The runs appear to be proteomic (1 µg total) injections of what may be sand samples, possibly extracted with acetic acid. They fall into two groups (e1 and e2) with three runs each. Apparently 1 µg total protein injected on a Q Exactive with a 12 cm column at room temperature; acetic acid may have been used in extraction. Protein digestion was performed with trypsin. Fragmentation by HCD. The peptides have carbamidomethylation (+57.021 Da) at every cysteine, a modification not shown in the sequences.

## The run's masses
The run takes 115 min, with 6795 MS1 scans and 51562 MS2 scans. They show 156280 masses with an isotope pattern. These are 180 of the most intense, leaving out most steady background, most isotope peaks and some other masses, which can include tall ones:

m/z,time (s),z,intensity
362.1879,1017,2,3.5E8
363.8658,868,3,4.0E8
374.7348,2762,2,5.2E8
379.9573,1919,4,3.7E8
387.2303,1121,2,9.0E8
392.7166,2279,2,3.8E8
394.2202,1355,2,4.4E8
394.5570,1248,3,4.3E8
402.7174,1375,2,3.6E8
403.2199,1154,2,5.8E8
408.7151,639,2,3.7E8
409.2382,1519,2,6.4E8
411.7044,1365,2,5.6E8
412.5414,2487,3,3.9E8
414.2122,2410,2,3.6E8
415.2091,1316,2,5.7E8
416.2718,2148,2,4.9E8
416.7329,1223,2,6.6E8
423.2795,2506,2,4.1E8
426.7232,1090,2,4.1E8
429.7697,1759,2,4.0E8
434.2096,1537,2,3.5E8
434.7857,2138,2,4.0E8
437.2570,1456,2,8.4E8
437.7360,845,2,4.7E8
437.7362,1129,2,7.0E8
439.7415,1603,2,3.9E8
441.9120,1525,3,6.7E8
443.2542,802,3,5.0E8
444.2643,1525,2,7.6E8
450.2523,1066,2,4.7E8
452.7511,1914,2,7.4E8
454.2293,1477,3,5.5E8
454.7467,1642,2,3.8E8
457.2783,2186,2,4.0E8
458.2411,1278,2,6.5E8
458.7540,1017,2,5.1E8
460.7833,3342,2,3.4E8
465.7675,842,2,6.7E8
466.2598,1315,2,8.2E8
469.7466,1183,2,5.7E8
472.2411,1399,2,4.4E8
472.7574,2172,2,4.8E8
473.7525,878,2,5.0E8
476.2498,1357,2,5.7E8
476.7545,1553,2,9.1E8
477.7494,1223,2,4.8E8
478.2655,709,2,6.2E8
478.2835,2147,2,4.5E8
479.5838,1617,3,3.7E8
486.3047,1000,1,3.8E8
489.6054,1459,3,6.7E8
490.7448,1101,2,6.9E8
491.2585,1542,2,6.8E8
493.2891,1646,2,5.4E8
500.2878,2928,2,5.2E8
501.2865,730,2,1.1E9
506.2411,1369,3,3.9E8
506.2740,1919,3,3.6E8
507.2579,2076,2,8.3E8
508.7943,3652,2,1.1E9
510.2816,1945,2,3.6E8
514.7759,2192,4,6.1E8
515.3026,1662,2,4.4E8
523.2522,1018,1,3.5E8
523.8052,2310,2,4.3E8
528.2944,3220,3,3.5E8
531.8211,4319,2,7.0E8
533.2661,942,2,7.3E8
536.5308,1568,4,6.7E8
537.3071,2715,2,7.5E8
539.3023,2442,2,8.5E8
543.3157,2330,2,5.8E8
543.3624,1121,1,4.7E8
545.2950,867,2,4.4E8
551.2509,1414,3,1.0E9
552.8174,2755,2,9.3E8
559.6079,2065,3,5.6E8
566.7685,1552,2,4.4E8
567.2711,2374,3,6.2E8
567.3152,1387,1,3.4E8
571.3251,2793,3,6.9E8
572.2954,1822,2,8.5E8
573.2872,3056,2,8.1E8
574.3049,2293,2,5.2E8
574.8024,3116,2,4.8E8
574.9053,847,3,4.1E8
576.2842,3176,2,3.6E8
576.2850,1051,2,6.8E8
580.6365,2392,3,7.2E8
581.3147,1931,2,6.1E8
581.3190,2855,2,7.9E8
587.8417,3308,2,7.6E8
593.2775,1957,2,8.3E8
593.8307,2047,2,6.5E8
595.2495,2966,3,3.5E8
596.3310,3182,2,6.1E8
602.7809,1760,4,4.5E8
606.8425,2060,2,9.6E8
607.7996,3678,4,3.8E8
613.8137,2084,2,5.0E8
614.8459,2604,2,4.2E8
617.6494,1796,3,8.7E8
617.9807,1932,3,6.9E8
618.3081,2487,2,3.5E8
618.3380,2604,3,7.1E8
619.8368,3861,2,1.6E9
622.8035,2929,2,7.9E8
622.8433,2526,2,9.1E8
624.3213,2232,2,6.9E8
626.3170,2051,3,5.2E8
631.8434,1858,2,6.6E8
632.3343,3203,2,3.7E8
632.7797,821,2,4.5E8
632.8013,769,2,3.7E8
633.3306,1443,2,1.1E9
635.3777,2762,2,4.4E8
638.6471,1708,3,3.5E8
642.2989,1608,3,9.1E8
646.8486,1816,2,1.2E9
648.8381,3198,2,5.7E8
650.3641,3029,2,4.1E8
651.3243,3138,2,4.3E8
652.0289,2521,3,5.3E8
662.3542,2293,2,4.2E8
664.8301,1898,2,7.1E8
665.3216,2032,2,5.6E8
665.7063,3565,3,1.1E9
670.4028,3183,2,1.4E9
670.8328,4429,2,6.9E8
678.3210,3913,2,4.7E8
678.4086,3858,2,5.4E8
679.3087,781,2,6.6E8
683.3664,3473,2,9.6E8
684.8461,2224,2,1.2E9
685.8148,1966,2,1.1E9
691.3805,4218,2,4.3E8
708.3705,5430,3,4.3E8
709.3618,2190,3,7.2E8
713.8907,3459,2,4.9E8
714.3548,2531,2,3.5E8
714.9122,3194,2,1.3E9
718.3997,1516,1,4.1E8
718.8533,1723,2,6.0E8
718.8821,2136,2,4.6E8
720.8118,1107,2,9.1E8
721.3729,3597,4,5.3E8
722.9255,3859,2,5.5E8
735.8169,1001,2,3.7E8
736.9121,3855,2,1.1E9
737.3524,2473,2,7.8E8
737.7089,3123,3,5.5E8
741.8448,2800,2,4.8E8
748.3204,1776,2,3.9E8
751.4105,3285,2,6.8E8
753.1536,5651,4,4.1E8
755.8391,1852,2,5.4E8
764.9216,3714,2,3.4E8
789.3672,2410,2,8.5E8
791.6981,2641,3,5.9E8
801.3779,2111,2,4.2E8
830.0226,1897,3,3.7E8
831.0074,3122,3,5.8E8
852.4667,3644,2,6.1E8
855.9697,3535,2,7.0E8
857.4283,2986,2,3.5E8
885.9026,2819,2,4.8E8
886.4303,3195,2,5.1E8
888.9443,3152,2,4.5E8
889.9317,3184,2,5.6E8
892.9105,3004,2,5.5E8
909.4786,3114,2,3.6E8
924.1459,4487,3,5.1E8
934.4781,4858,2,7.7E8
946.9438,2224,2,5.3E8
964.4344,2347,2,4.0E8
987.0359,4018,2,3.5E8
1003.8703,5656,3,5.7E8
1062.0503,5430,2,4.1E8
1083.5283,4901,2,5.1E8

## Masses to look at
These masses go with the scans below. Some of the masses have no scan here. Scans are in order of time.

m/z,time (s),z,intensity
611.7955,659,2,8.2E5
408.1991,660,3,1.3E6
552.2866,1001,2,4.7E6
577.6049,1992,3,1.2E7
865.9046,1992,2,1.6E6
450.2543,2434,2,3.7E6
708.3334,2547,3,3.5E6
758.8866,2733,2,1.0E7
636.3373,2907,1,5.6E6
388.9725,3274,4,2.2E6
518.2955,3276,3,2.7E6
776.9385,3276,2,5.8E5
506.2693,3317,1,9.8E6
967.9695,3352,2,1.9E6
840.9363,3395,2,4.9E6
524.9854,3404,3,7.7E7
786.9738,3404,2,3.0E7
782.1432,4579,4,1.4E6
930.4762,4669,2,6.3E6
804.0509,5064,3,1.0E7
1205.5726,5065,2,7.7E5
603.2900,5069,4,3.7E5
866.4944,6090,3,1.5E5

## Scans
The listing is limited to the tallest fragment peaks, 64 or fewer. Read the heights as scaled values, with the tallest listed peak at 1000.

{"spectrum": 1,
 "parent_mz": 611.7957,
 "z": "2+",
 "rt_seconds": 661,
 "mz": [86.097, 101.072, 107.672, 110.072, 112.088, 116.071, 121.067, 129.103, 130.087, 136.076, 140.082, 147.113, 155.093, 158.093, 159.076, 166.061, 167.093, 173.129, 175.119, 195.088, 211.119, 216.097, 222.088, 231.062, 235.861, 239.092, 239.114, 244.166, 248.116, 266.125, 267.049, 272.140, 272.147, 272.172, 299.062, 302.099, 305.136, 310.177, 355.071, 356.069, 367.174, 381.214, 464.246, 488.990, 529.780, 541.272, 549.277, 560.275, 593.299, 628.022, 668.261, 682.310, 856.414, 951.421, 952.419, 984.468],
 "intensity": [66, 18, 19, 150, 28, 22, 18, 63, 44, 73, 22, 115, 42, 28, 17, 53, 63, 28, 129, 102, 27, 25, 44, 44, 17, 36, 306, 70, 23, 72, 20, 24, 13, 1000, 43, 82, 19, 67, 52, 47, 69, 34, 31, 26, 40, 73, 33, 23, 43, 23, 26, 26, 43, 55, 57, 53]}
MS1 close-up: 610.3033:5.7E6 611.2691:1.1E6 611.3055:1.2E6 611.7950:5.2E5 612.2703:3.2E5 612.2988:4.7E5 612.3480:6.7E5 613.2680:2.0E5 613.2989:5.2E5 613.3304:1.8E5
Ion assignments: 86.10 imm L/I; 101.07 imm Q; 110.07 imm H; 112.09 imm R-NH3; 158.09 y1-NH3; 175.12 y1; 211.12 a2; 216.10 internal-QS; 239.11 b2; 266.13 internal-HQ; 272.17 y2; 367.17 b3; 541.27 y5; 549.28 b5-H2O; 682.31 b6; 856.41 y8; 951.42 b9; 952.42 b9 isotope; 984.47 y9
Proposed peptides:
1. THQSLDGPDPR | very high

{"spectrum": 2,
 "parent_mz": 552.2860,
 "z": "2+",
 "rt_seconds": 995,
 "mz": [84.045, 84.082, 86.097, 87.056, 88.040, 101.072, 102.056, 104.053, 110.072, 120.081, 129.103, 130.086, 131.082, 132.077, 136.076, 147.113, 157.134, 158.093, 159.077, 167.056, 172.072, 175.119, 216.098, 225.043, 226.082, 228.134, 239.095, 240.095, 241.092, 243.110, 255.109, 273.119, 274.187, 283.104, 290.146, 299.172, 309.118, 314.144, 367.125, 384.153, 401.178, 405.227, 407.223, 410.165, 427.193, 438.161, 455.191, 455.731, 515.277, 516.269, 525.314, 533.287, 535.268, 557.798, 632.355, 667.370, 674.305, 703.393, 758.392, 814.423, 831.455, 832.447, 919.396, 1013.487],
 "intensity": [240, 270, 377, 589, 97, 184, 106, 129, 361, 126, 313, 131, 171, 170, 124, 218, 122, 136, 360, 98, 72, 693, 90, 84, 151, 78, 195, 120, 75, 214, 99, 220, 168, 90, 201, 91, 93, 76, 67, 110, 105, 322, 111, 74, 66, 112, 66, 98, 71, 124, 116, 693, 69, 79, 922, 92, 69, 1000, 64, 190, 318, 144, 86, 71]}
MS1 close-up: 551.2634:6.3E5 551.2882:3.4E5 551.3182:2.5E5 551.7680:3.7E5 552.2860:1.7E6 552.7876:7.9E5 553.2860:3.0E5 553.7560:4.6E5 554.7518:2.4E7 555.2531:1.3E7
Ion assignments: 84.05 imm Q-NH3; 87.06 imm N; 101.07 imm Q; 104.05 imm M; 131.08 a2; 158.09 y1-NH3; 159.08 b2; 172.07 internal-GN; 175.12 y1; 228.13 internal-VQ; 243.11 internal-NQ; 255.11 b3-H2O; 273.12 b3; 274.19 y2; 299.17 internal-QAV; 314.14 internal-NQA; 384.15 b4-NH3; 401.18 b4; 405.23 y3; 455.19 b5-NH3; 515.28 y4-H2O; 533.29 y4; 632.36 y5; 703.39 y6; 814.42 y7-NH3; 831.46 y7
Proposed peptides:
1. TGNQAVQMVR | very high

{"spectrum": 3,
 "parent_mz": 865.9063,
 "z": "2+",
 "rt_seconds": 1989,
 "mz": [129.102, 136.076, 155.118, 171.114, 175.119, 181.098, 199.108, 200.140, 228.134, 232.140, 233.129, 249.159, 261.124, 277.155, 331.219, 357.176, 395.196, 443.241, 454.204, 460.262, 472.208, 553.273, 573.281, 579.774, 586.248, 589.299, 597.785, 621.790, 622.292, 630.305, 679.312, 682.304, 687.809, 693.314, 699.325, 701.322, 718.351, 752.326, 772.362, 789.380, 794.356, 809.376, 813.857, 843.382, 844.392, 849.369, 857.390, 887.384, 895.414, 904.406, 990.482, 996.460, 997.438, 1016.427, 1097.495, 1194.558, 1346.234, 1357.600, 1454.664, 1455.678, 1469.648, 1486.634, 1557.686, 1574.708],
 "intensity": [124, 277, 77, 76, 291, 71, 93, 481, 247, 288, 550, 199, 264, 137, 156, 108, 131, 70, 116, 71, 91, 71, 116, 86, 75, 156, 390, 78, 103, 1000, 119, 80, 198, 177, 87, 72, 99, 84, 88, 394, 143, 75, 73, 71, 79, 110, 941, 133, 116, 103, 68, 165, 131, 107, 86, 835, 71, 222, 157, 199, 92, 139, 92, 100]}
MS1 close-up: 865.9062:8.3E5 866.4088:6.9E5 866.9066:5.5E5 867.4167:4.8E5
Ion assignments: 175.12 y1; 200.14 a2; 228.13 b2; 331.22 y2; 357.18 b3; 443.24 y3-NH3; 460.26 y3; 472.21 b4; 573.28 y9^2; 586.25 b5; 589.30 y4; 621.79 y10-NH3^2; 622.29 y10-NH3^2 isotope; 630.31 y10^2; 679.31 y11-NH3^2; 682.30 b6-NH3; 687.81 y11^2; 699.33 b6; 701.32 y5-NH3; 718.35 y5; 752.33 y12^2; 772.36 y6-NH3; 789.38 y6; 809.38 b7-H2O; 857.39 p-NH3^2; 887.38 y7-NH3; 904.41 y7; 1357.60 y11-NH3; 1486.63 y12-NH3
Proposed peptides:
1. NIEDNLQDAEEERR | very high

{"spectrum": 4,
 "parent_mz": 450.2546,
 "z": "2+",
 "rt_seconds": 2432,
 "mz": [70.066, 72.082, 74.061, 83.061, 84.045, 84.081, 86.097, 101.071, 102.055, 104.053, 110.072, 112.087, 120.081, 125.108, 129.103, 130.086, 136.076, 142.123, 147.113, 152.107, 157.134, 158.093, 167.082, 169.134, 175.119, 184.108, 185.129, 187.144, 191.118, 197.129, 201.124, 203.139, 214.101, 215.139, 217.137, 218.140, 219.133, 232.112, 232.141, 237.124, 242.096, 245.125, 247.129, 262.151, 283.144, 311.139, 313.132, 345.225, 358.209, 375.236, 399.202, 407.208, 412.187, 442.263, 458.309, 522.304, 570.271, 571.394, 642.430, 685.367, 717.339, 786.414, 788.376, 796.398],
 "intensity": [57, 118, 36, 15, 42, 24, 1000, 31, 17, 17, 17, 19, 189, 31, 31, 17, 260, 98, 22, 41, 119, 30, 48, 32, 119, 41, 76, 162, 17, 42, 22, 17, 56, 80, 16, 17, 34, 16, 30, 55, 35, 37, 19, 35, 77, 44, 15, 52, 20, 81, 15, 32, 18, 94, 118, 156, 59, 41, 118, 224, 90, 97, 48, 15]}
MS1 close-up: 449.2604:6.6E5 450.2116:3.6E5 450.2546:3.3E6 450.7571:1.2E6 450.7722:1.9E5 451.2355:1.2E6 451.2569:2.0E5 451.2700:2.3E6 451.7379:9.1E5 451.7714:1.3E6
Ion assignments: 74.06 imm T; 86.10 imm L/I; 112.09 imm R-NH3; 120.08 imm F; 136.08 imm Y; 158.09 y1-NH3; 175.12 y1; 187.14 a2; 197.13 b2-H2O; 201.12 internal-LS; 215.14 b2; 245.13 y2-NH3; 262.15 y2; 283.14 internal-YF-CO; 311.14 internal-YF; 358.21 y3-NH3; 375.24 y3; 412.19 internal-TYF; 522.30 y4; 685.37 y5; 786.41 y6
Proposed peptides:
1. LTYFLSR | very high

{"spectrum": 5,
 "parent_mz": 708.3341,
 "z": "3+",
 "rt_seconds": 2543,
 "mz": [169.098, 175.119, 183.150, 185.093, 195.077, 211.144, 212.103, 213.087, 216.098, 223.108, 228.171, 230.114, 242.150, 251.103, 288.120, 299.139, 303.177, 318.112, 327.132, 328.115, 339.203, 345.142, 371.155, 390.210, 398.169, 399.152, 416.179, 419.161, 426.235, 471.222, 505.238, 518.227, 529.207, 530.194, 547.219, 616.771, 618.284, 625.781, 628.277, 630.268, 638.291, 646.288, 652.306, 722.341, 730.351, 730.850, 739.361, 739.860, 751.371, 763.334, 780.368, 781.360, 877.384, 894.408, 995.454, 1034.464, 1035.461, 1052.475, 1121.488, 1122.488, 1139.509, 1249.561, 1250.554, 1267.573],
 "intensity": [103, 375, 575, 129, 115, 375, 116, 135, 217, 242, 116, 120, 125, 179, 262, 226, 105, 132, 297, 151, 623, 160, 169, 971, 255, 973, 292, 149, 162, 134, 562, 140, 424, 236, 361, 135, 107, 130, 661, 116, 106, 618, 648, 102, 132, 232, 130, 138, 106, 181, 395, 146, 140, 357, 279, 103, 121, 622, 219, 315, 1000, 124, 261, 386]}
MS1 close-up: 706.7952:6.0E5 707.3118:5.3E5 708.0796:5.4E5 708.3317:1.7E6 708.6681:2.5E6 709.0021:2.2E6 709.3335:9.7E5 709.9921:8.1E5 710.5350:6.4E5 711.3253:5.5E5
Ion assignments: 175.12 y1; 183.15 internal-PL-CO; 211.14 internal-PL; 212.10 b2-H2O; 213.09 b2-NH3; 216.10 internal-QS; 230.11 b2; 242.15 internal-LQ; 288.12 internal-TDA; 303.18 y2; 318.11 internal-DAM; 327.13 b3-H2O; 328.12 b3-NH3; 339.20 internal-PLQ; 345.14 b3; 390.21 y3; 398.17 b4-H2O; 399.15 b4-NH3; 416.18 b4; 419.16 internal-TDAM; 426.24 internal-PLQS; 505.24 y4; 518.23 y9-NH3^2; 529.21 b5-H2O; 530.19 b5-NH3; 547.22 b5; 625.78 y11-NH3^2; 628.28 b6-H2O; 646.29 b6; 652.31 y5; 730.35 y13-H2O^2; 730.85 y13-NH3^2; 739.36 y13^2; 739.86 y13^2 isotope; 763.33 y6-NH3; 780.37 y6; 877.38 y7-NH3; 894.41 y7; 995.45 y8; 1034.46 y9-H2O; 1035.46 y9-NH3; 1052.48 y9; 1122.49 y10-NH3; 1139.51 y10; 1249.56 y11-H2O; 1267.57 y11
Proposed peptides:
1. QTDAMVPLQSGTNQFDSQR | very high

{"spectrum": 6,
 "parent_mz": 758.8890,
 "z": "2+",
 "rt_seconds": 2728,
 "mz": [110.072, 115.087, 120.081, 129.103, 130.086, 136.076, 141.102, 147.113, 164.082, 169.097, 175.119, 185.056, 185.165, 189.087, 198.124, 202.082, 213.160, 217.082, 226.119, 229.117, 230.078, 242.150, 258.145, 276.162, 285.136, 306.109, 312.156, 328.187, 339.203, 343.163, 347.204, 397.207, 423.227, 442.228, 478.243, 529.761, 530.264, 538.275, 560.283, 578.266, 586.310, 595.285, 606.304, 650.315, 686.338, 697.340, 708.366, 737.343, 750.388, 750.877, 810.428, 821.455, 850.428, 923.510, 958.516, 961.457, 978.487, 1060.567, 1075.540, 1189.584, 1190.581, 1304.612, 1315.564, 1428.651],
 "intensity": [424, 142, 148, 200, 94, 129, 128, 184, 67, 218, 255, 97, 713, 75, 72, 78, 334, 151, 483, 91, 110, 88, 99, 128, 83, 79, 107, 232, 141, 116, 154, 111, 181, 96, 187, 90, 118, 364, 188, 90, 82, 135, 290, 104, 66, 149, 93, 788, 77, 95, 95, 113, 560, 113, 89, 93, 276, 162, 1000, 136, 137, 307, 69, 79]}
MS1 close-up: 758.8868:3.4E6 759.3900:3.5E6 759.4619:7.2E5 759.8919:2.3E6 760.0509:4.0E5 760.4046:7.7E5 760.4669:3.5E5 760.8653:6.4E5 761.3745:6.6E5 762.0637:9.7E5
Ion assignments: 175.12 y1; 185.17 a2; 198.12 internal-PQ-CO; 202.08 internal-DN-CO; 213.16 b2; 226.12 internal-PQ; 229.12 internal-LD; 230.08 internal-DN; 242.15 internal-QI; 328.19 b3; 339.20 internal-PQI; 343.16 internal-LDN; 347.20 y3; 442.23 b4; 478.24 y4; 529.76 y9-NH3^2; 530.26 y9-NH3^2 isotope; 538.28 y9^2; 606.30 y5; 650.32 b6-NH3; 737.34 y6; 850.43 y7; 961.46 y8-NH3; 978.49 y8; 1075.54 y9; 1189.58 y10; 1190.58 y10 isotope; 1304.61 y11
Proposed peptides:
1. VLDNPQIMQMATR | very high

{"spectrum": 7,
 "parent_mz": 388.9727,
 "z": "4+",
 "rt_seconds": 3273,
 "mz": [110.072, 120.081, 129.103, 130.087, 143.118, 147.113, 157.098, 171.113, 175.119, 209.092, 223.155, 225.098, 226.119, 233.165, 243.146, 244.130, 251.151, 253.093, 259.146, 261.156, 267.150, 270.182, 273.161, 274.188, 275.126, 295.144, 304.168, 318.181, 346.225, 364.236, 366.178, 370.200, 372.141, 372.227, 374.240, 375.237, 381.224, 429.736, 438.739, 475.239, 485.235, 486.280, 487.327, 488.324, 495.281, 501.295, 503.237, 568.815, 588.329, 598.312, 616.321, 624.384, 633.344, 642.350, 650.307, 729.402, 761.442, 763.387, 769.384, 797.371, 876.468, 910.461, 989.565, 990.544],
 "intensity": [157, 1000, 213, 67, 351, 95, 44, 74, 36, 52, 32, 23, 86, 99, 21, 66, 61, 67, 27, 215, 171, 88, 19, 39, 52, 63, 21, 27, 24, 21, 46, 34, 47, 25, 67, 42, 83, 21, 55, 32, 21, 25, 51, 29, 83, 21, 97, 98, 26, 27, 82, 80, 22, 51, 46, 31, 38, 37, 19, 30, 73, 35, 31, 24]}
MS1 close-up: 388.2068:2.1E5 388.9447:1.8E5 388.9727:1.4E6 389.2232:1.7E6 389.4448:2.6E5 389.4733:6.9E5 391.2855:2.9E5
Ion assignments: 110.07 imm H; 120.08 imm F; 129.10 a2; 130.09 y1-NH3; 143.12 internal-GL-CO; 147.11 y1; 157.10 b2; 171.11 internal-GL; 223.16 internal-HL-CO; 225.10 internal-DH-CO; 243.15 y2-H2O; 244.13 y2-NH3; 251.15 internal-HL; 253.09 internal-DH; 261.16 y2; 267.15 internal-FF-CO; 270.18 b3; 275.13 internal-HH; 295.14 internal-FF; 318.18 internal-GLF; 364.24 internal-HLI; 366.18 internal-LDH; 374.24 y3; 381.22 y6^2; 429.74 y7-H2O^2; 438.74 y7^2; 486.28 y8-H2O^2; 487.33 y4; 495.28 y8^2; 501.30 internal-HHLI; 503.24 internal-LDHH; 568.82 y9^2; 624.38 y5; 633.34 y10-H2O^2; 642.35 y10^2; 761.44 y6; 876.47 y7
Proposed peptides:
1. VGLFFLDHHLINK | very high

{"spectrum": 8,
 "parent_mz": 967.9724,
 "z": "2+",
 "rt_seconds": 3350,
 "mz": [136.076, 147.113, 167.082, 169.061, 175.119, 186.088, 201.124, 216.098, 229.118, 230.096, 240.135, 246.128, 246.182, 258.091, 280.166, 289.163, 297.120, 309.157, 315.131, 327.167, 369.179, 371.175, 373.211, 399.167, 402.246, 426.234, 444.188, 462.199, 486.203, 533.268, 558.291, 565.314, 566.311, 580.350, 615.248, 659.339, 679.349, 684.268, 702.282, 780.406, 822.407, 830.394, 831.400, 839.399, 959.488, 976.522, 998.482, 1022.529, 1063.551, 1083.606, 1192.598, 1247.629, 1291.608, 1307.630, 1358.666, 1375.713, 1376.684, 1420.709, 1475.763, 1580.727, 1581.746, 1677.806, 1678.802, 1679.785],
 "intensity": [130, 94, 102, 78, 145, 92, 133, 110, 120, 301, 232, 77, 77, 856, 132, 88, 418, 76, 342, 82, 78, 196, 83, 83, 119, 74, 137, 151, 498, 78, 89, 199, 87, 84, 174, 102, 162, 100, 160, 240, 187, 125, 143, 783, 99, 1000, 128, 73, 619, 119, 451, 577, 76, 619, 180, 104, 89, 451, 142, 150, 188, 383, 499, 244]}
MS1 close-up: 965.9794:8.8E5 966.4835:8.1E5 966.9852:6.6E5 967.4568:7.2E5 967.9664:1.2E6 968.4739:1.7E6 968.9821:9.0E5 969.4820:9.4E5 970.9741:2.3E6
Ion assignments: 136.08 imm Y; 175.12 y1; 201.12 internal-TV; 216.10 internal-TN; 229.12 internal-LD; 230.10 internal-PC-CO; 240.14 b3-H2O; 258.09 internal-PC; 289.16 y2; 371.18 internal-PCL; 402.25 y3; 486.20 internal-PCLD; 565.31 y4; 615.25 internal-PCLDE; 679.35 y5; 702.28 internal-PCLDES; 780.41 y6; 830.39 y14-H2O^2; 839.40 y14^2; 959.49 y8-NH3; 976.52 y8; 1063.55 y9; 1192.60 y10; 1307.63 y11; 1420.71 y12; 1580.73 y13; 1677.81 y14; 1678.80 y14 isotope
Proposed peptides:
1. GTVPCLDESPVTNYLNR | very high

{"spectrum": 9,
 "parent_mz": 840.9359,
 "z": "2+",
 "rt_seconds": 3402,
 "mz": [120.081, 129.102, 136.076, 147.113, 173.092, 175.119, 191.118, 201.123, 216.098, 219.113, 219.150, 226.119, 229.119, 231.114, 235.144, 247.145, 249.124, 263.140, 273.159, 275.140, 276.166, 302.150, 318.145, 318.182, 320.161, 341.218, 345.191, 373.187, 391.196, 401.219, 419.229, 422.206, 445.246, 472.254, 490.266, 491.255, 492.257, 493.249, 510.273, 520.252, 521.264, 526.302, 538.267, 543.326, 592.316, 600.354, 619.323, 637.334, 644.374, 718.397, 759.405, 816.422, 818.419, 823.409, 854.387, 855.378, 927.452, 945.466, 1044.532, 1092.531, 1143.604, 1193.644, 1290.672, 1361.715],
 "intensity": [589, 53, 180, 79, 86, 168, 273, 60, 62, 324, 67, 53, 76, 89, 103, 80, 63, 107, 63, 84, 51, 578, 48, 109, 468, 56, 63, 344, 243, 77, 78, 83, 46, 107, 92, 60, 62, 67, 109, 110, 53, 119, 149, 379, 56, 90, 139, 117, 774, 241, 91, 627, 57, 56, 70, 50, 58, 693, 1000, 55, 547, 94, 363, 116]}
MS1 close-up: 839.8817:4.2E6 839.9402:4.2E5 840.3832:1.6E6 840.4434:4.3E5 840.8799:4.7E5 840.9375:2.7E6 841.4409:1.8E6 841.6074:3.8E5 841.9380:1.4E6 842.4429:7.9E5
Ion assignments: 120.08 imm F; 173.09 internal-TA; 175.12 y1; 191.12 a2; 201.12 internal-VE-CO; 219.11 b2; 219.15 internal-FV-CO; 229.12 internal-VE; 231.11 internal-FT-H2O; 247.15 internal-FV; 249.12 internal-FT; 276.17 y2; 302.15 b3-H2O; 318.18 internal-AFV; 320.16 b3; 373.19 b4-H2O; 391.20 b4; 419.23 internal-TAFV; 510.27 a5; 520.25 b5-H2O; 526.30 y5-NH3; 538.27 b5; 543.33 y5; 619.32 b6-H2O; 637.33 b6; 644.37 y6; 718.40 b7-H2O; 759.41 y7; 816.42 y8; 927.45 y9-H2O; 945.47 y9; 1044.53 y10; 1143.60 y11; 1290.67 y12; 1361.72 y13
Proposed peptides:
1. AFTAFVVEGDTPGLTR | very high

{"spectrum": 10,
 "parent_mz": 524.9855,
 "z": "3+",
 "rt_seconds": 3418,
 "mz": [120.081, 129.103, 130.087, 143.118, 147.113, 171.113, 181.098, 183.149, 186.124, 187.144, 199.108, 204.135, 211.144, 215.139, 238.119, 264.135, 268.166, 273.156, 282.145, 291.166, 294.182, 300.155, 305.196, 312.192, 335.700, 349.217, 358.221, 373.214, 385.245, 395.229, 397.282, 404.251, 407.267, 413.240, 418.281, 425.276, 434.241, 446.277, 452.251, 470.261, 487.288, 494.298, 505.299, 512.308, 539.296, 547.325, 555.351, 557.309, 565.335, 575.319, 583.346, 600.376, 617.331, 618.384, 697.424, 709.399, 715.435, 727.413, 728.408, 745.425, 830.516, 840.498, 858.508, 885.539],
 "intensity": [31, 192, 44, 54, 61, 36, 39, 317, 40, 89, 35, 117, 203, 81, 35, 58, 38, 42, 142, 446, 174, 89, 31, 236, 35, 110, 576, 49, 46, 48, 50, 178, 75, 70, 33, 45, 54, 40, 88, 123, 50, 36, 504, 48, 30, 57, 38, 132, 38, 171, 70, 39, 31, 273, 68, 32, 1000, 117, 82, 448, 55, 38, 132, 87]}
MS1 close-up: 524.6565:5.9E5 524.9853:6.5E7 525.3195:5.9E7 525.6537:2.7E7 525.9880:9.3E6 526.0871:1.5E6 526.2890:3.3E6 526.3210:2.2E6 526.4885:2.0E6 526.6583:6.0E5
Ion assignments: 120.08 imm F; 129.10 y1-H2O; 130.09 y1-NH3; 143.12 internal-LG-CO; 147.11 y1; 171.11 internal-LG; 181.10 internal-PT-H2O; 183.15 internal-LP-CO; 186.12 y2-H2O; 187.14 internal-TL-CO; 199.11 internal-PT; 204.14 y2; 211.14 internal-LP; 215.14 internal-TL; 268.17 internal-GLP; 273.16 y3-H2O; 282.15 internal-PTT-H2O; 291.17 y3; 294.18 internal-PLT-H2O; 300.16 internal-PTT; 312.19 internal-PLT; 335.70 b6-H2O^2; 349.22 y7-H2O^2; 358.22 y7^2; 373.21 b7^2; 385.25 internal-TLGL; 404.25 y4; 413.24 internal-PTTL; 425.28 internal-LPLT; 470.26 internal-PTTLG; 487.29 y5-H2O; 505.30 y5; 512.31 internal-PLTIS; 547.33 a5; 557.31 b5-H2O; 575.32 b5; 583.35 internal-PTTLGL; 600.38 y6-H2O; 618.38 y6; 697.42 y7-H2O; 715.44 y7; 727.41 b7-H2O; 745.43 b7; 830.52 a8; 840.50 b8-H2O; 858.51 b8; 885.54 y9
Proposed peptides:
1. KFPTTLGLPLTISGK | very high

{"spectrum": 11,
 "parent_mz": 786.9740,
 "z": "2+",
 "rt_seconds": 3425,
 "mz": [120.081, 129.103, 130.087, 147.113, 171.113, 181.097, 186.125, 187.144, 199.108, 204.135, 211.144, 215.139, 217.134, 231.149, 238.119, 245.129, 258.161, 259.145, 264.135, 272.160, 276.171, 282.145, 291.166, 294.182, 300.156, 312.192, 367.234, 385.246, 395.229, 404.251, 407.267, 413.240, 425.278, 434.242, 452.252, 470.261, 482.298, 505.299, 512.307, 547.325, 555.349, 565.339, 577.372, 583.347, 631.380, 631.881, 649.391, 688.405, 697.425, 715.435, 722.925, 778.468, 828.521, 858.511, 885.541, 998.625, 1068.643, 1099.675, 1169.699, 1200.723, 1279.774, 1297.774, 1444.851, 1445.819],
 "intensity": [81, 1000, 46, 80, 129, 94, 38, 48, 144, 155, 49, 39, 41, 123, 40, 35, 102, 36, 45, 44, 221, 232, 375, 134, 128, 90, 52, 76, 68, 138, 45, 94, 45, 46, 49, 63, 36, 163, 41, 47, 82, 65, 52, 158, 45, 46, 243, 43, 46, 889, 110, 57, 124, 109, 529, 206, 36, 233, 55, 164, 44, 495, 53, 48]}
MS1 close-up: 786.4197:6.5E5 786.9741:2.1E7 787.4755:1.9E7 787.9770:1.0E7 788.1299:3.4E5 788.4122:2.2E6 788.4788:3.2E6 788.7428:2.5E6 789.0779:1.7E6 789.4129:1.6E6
Same neutral mass as scan 10, in a different charge state and at about the same time. Shared peaks include that scan's b8, y1, y2, y3, y4, y5, y7 and y9.
Ion assignments: 120.08 imm F; 129.10 y1-H2O; 130.09 y1-NH3; 147.11 y1; 171.11 internal-LG; 181.10 internal-PT-H2O; 186.13 y2-H2O; 187.14 internal-TL-CO; 199.11 internal-PT; 204.14 y2; 211.14 internal-LP; 215.14 internal-TL; 217.13 internal-FP-CO; 245.13 internal-FP; 258.16 b2-H2O; 259.15 b2-NH3; 272.16 internal-TLG; 276.17 b2; 282.15 internal-PTT-H2O; 291.17 y3; 294.18 internal-PLT-H2O; 300.16 internal-PTT; 312.19 internal-PLT; 385.25 internal-TLGL; 404.25 y4; 413.24 internal-PTTL; 425.28 internal-LPLT; 470.26 internal-PTTLG; 505.30 y5; 512.31 internal-PLTIS; 583.35 internal-PTTLGL; 649.39 y13^2; 688.41 b6; 697.43 y7-H2O; 715.44 y7; 722.93 y14^2; 828.52 y8; 858.51 b8; 885.54 y9; 998.63 y10; 1068.64 b10; 1099.68 y11; 1169.70 b11; 1200.72 y12; 1279.77 y13-H2O; 1297.77 y13; 1444.85 y14
Proposed peptides:
1. KFPTTLGLPLTISGK | very high

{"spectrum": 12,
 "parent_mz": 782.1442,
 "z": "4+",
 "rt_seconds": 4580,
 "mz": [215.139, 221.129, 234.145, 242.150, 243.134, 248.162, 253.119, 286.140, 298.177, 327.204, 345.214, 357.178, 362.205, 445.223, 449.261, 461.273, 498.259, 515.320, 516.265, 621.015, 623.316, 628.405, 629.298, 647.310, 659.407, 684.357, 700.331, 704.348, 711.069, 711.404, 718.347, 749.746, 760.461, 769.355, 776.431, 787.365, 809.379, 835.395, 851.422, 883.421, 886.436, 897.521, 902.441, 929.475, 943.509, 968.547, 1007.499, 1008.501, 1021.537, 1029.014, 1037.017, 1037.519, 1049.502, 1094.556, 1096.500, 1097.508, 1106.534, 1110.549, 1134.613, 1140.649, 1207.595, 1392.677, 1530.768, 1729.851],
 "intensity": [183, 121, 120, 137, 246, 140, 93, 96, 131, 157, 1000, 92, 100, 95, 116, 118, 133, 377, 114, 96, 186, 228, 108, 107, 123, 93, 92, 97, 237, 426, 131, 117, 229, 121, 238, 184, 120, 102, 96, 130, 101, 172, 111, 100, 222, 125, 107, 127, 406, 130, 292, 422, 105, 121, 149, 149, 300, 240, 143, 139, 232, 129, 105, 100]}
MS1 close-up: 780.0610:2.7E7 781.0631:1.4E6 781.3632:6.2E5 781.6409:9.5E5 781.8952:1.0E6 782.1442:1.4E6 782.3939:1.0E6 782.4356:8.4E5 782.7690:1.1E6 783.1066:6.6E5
Ion assignments: 242.15 internal-ALG; 248.16 y2; 298.18 b3-H2O; 327.20 y3-H2O; 345.21 y3; 445.22 b4; 498.26 b5-H2O; 515.32 y5; 516.27 b5; 628.41 y6; 629.30 b6-H2O; 647.31 b6; 700.33 b7-H2O; 718.35 b7; 787.37 b8-H2O; 886.44 b9-H2O; 929.48 y17^2; 943.51 y9; 1008.50 y19^2; 1037.02 y20^2; 1037.52 y20^2 isotope; 1110.55 y21^2; 1392.68 y13; 1729.85 y16
Proposed peptides:
1. TTIEAMASVFGGTQSLHTNSFDEALGLPTK selected as M+2 | very high

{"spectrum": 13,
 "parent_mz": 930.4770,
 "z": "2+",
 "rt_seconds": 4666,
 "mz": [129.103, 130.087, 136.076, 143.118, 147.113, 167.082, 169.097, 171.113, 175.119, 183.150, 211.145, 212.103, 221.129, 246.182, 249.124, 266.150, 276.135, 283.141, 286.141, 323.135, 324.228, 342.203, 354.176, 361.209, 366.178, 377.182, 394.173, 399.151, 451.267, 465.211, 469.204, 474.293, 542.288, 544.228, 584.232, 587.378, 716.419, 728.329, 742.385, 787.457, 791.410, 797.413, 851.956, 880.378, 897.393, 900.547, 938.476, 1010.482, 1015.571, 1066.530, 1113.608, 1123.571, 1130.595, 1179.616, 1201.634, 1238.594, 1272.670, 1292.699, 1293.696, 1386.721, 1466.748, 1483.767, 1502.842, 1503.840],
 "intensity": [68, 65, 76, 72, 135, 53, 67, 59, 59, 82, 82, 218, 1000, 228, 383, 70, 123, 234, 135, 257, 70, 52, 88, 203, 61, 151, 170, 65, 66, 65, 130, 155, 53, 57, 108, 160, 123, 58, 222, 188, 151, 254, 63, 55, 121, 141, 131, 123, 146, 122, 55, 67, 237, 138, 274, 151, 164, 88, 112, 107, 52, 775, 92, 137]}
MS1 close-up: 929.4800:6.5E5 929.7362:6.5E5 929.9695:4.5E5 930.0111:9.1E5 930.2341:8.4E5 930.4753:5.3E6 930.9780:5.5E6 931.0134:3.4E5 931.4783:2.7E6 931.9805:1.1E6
Ion assignments: 129.10 y1-H2O; 130.09 y1-NH3; 147.11 y1; 212.10 internal-PN; 221.13 a2; 246.18 y2; 249.12 b2; 276.14 internal-FQ; 283.14 internal-PNA; 342.20 internal-LLD; 354.18 internal-PNAA; 361.21 y3; 377.18 b3; 469.20 internal-PNAAD; 474.29 y4; 584.23 internal-PNAADD; 587.38 y5; 716.42 y6; 742.39 y14^2; 787.46 y7; 797.41 y15-H2O^2; 900.55 y8; 1015.57 y9; 1130.60 y10; 1201.63 y11; 1272.67 y12; 1386.72 y13; 1466.75 y14-NH3; 1483.77 y14
Proposed peptides:
1. TFQPNAADDLAELLDVK | very high

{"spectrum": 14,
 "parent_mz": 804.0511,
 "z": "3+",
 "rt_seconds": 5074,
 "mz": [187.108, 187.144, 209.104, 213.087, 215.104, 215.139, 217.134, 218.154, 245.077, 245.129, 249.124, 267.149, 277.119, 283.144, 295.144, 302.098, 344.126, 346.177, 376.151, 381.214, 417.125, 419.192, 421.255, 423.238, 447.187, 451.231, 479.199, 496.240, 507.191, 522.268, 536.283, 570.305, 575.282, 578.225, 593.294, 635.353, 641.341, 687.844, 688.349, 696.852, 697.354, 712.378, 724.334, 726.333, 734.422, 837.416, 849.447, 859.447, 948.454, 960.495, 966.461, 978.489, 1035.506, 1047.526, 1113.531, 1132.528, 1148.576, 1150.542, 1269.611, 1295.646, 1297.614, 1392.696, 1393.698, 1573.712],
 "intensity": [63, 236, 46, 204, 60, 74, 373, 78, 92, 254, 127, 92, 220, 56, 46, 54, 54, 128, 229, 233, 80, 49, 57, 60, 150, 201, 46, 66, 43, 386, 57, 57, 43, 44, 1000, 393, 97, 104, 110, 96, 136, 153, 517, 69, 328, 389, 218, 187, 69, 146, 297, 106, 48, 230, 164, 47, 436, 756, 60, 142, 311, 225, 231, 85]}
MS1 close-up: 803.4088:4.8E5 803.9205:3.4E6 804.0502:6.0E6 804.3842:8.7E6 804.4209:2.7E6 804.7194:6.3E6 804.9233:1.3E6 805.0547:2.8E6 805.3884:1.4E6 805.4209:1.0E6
Ion assignments: 187.11 a2; 209.10 internal-HA; 213.09 internal-PD; 215.10 b2; 245.08 internal-DE; 249.12 internal-FE-CO; 267.15 internal-FF-CO; 277.12 internal-FE; 295.14 internal-FF; 302.10 internal-DEG; 344.13 internal-MPD; 376.15 internal-PDY; 381.21 y3; 417.13 internal-DEGD; 421.26 internal-VHAL; 447.19 internal-PDYA; 451.23 b4; 496.24 y4; 507.19 internal-MPDY; 522.27 b5; 575.28 y5-H2O; 593.29 y5; 635.35 b6; 724.33 y6; 734.42 b7; 837.42 y7; 849.45 b8; 948.45 y8-H2O; 966.46 y8; 978.49 b9; 1035.51 b10; 1113.53 y9; 1132.53 b20^2; 1150.54 b11; 1269.61 a12; 1297.61 b12; 1573.71 b14
Proposed peptides:
1. DVVHALVDEGDFFEIMPDYAK | very high
Likely interfering peptide: TIPFTSTFAAFFTR (2+, m/z 803.92): 215.14 b2; 423.24 y3; 570.31 y4; 641.34 y5; 712.38 y6; 859.45 y7; 960.50 y8; 1047.53 y9; 1148.58 y10; 1295.65 y11; 1392.70 y12

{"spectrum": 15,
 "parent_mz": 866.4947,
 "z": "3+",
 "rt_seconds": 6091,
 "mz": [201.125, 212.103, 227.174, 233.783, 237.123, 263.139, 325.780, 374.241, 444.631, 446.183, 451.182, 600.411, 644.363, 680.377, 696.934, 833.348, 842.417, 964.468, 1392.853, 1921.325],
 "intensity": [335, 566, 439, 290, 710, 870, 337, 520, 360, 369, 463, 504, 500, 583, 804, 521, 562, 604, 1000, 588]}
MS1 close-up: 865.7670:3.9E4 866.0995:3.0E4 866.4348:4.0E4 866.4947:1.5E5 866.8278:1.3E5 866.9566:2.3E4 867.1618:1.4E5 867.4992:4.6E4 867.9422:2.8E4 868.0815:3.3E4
Ion assignments: 201.13 internal-SL; 212.10 internal-PN; 227.17 internal-LI; 237.12 a2; 374.24 y3; 451.18 b4; 600.41 y5; 680.38 internal-PNVQQL; 696.93 y12^2; 964.47 b9; 1392.85 y12
Proposed peptides:
1. TYDAESLAIAGLPNVQQLILLLNK | low

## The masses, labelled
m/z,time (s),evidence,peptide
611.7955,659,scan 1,THQSLDGPDPR
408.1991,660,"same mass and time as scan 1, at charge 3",THQSLDGPDPR
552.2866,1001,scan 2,TGNQAVQMVR
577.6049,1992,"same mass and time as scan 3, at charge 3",NIEDNLQDAEEERR
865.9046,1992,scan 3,NIEDNLQDAEEERR
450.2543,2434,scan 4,LTYFLSR
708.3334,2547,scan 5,QTDAMVPLQSGTNQFDSQR
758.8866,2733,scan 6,VLDNPQIMQMATR
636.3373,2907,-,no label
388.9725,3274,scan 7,VGLFFLDHHLINK
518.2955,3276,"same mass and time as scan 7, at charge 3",VGLFFLDHHLINK
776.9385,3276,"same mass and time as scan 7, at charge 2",VGLFFLDHHLINK
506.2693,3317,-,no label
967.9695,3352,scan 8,GTVPCLDESPVTNYLNR
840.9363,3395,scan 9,AFTAFVVEGDTPGLTR
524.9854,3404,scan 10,KFPTTLGLPLTISGK
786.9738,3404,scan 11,KFPTTLGLPLTISGK
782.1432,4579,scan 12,TTIEAMASVFGGTQSLHTNSFDEALGLPTK selected as M+2
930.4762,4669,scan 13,TFQPNAADDLAELLDVK
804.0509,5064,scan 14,DVVHALVDEGDFFEIMPDYAK
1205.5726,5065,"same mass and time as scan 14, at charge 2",DVVHALVDEGDFFEIMPDYAK
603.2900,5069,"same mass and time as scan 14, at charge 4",DVVHALVDEGDFFEIMPDYAK
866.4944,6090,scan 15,TYDAESLAIAGLPNVQQLILLLNK (uncertain)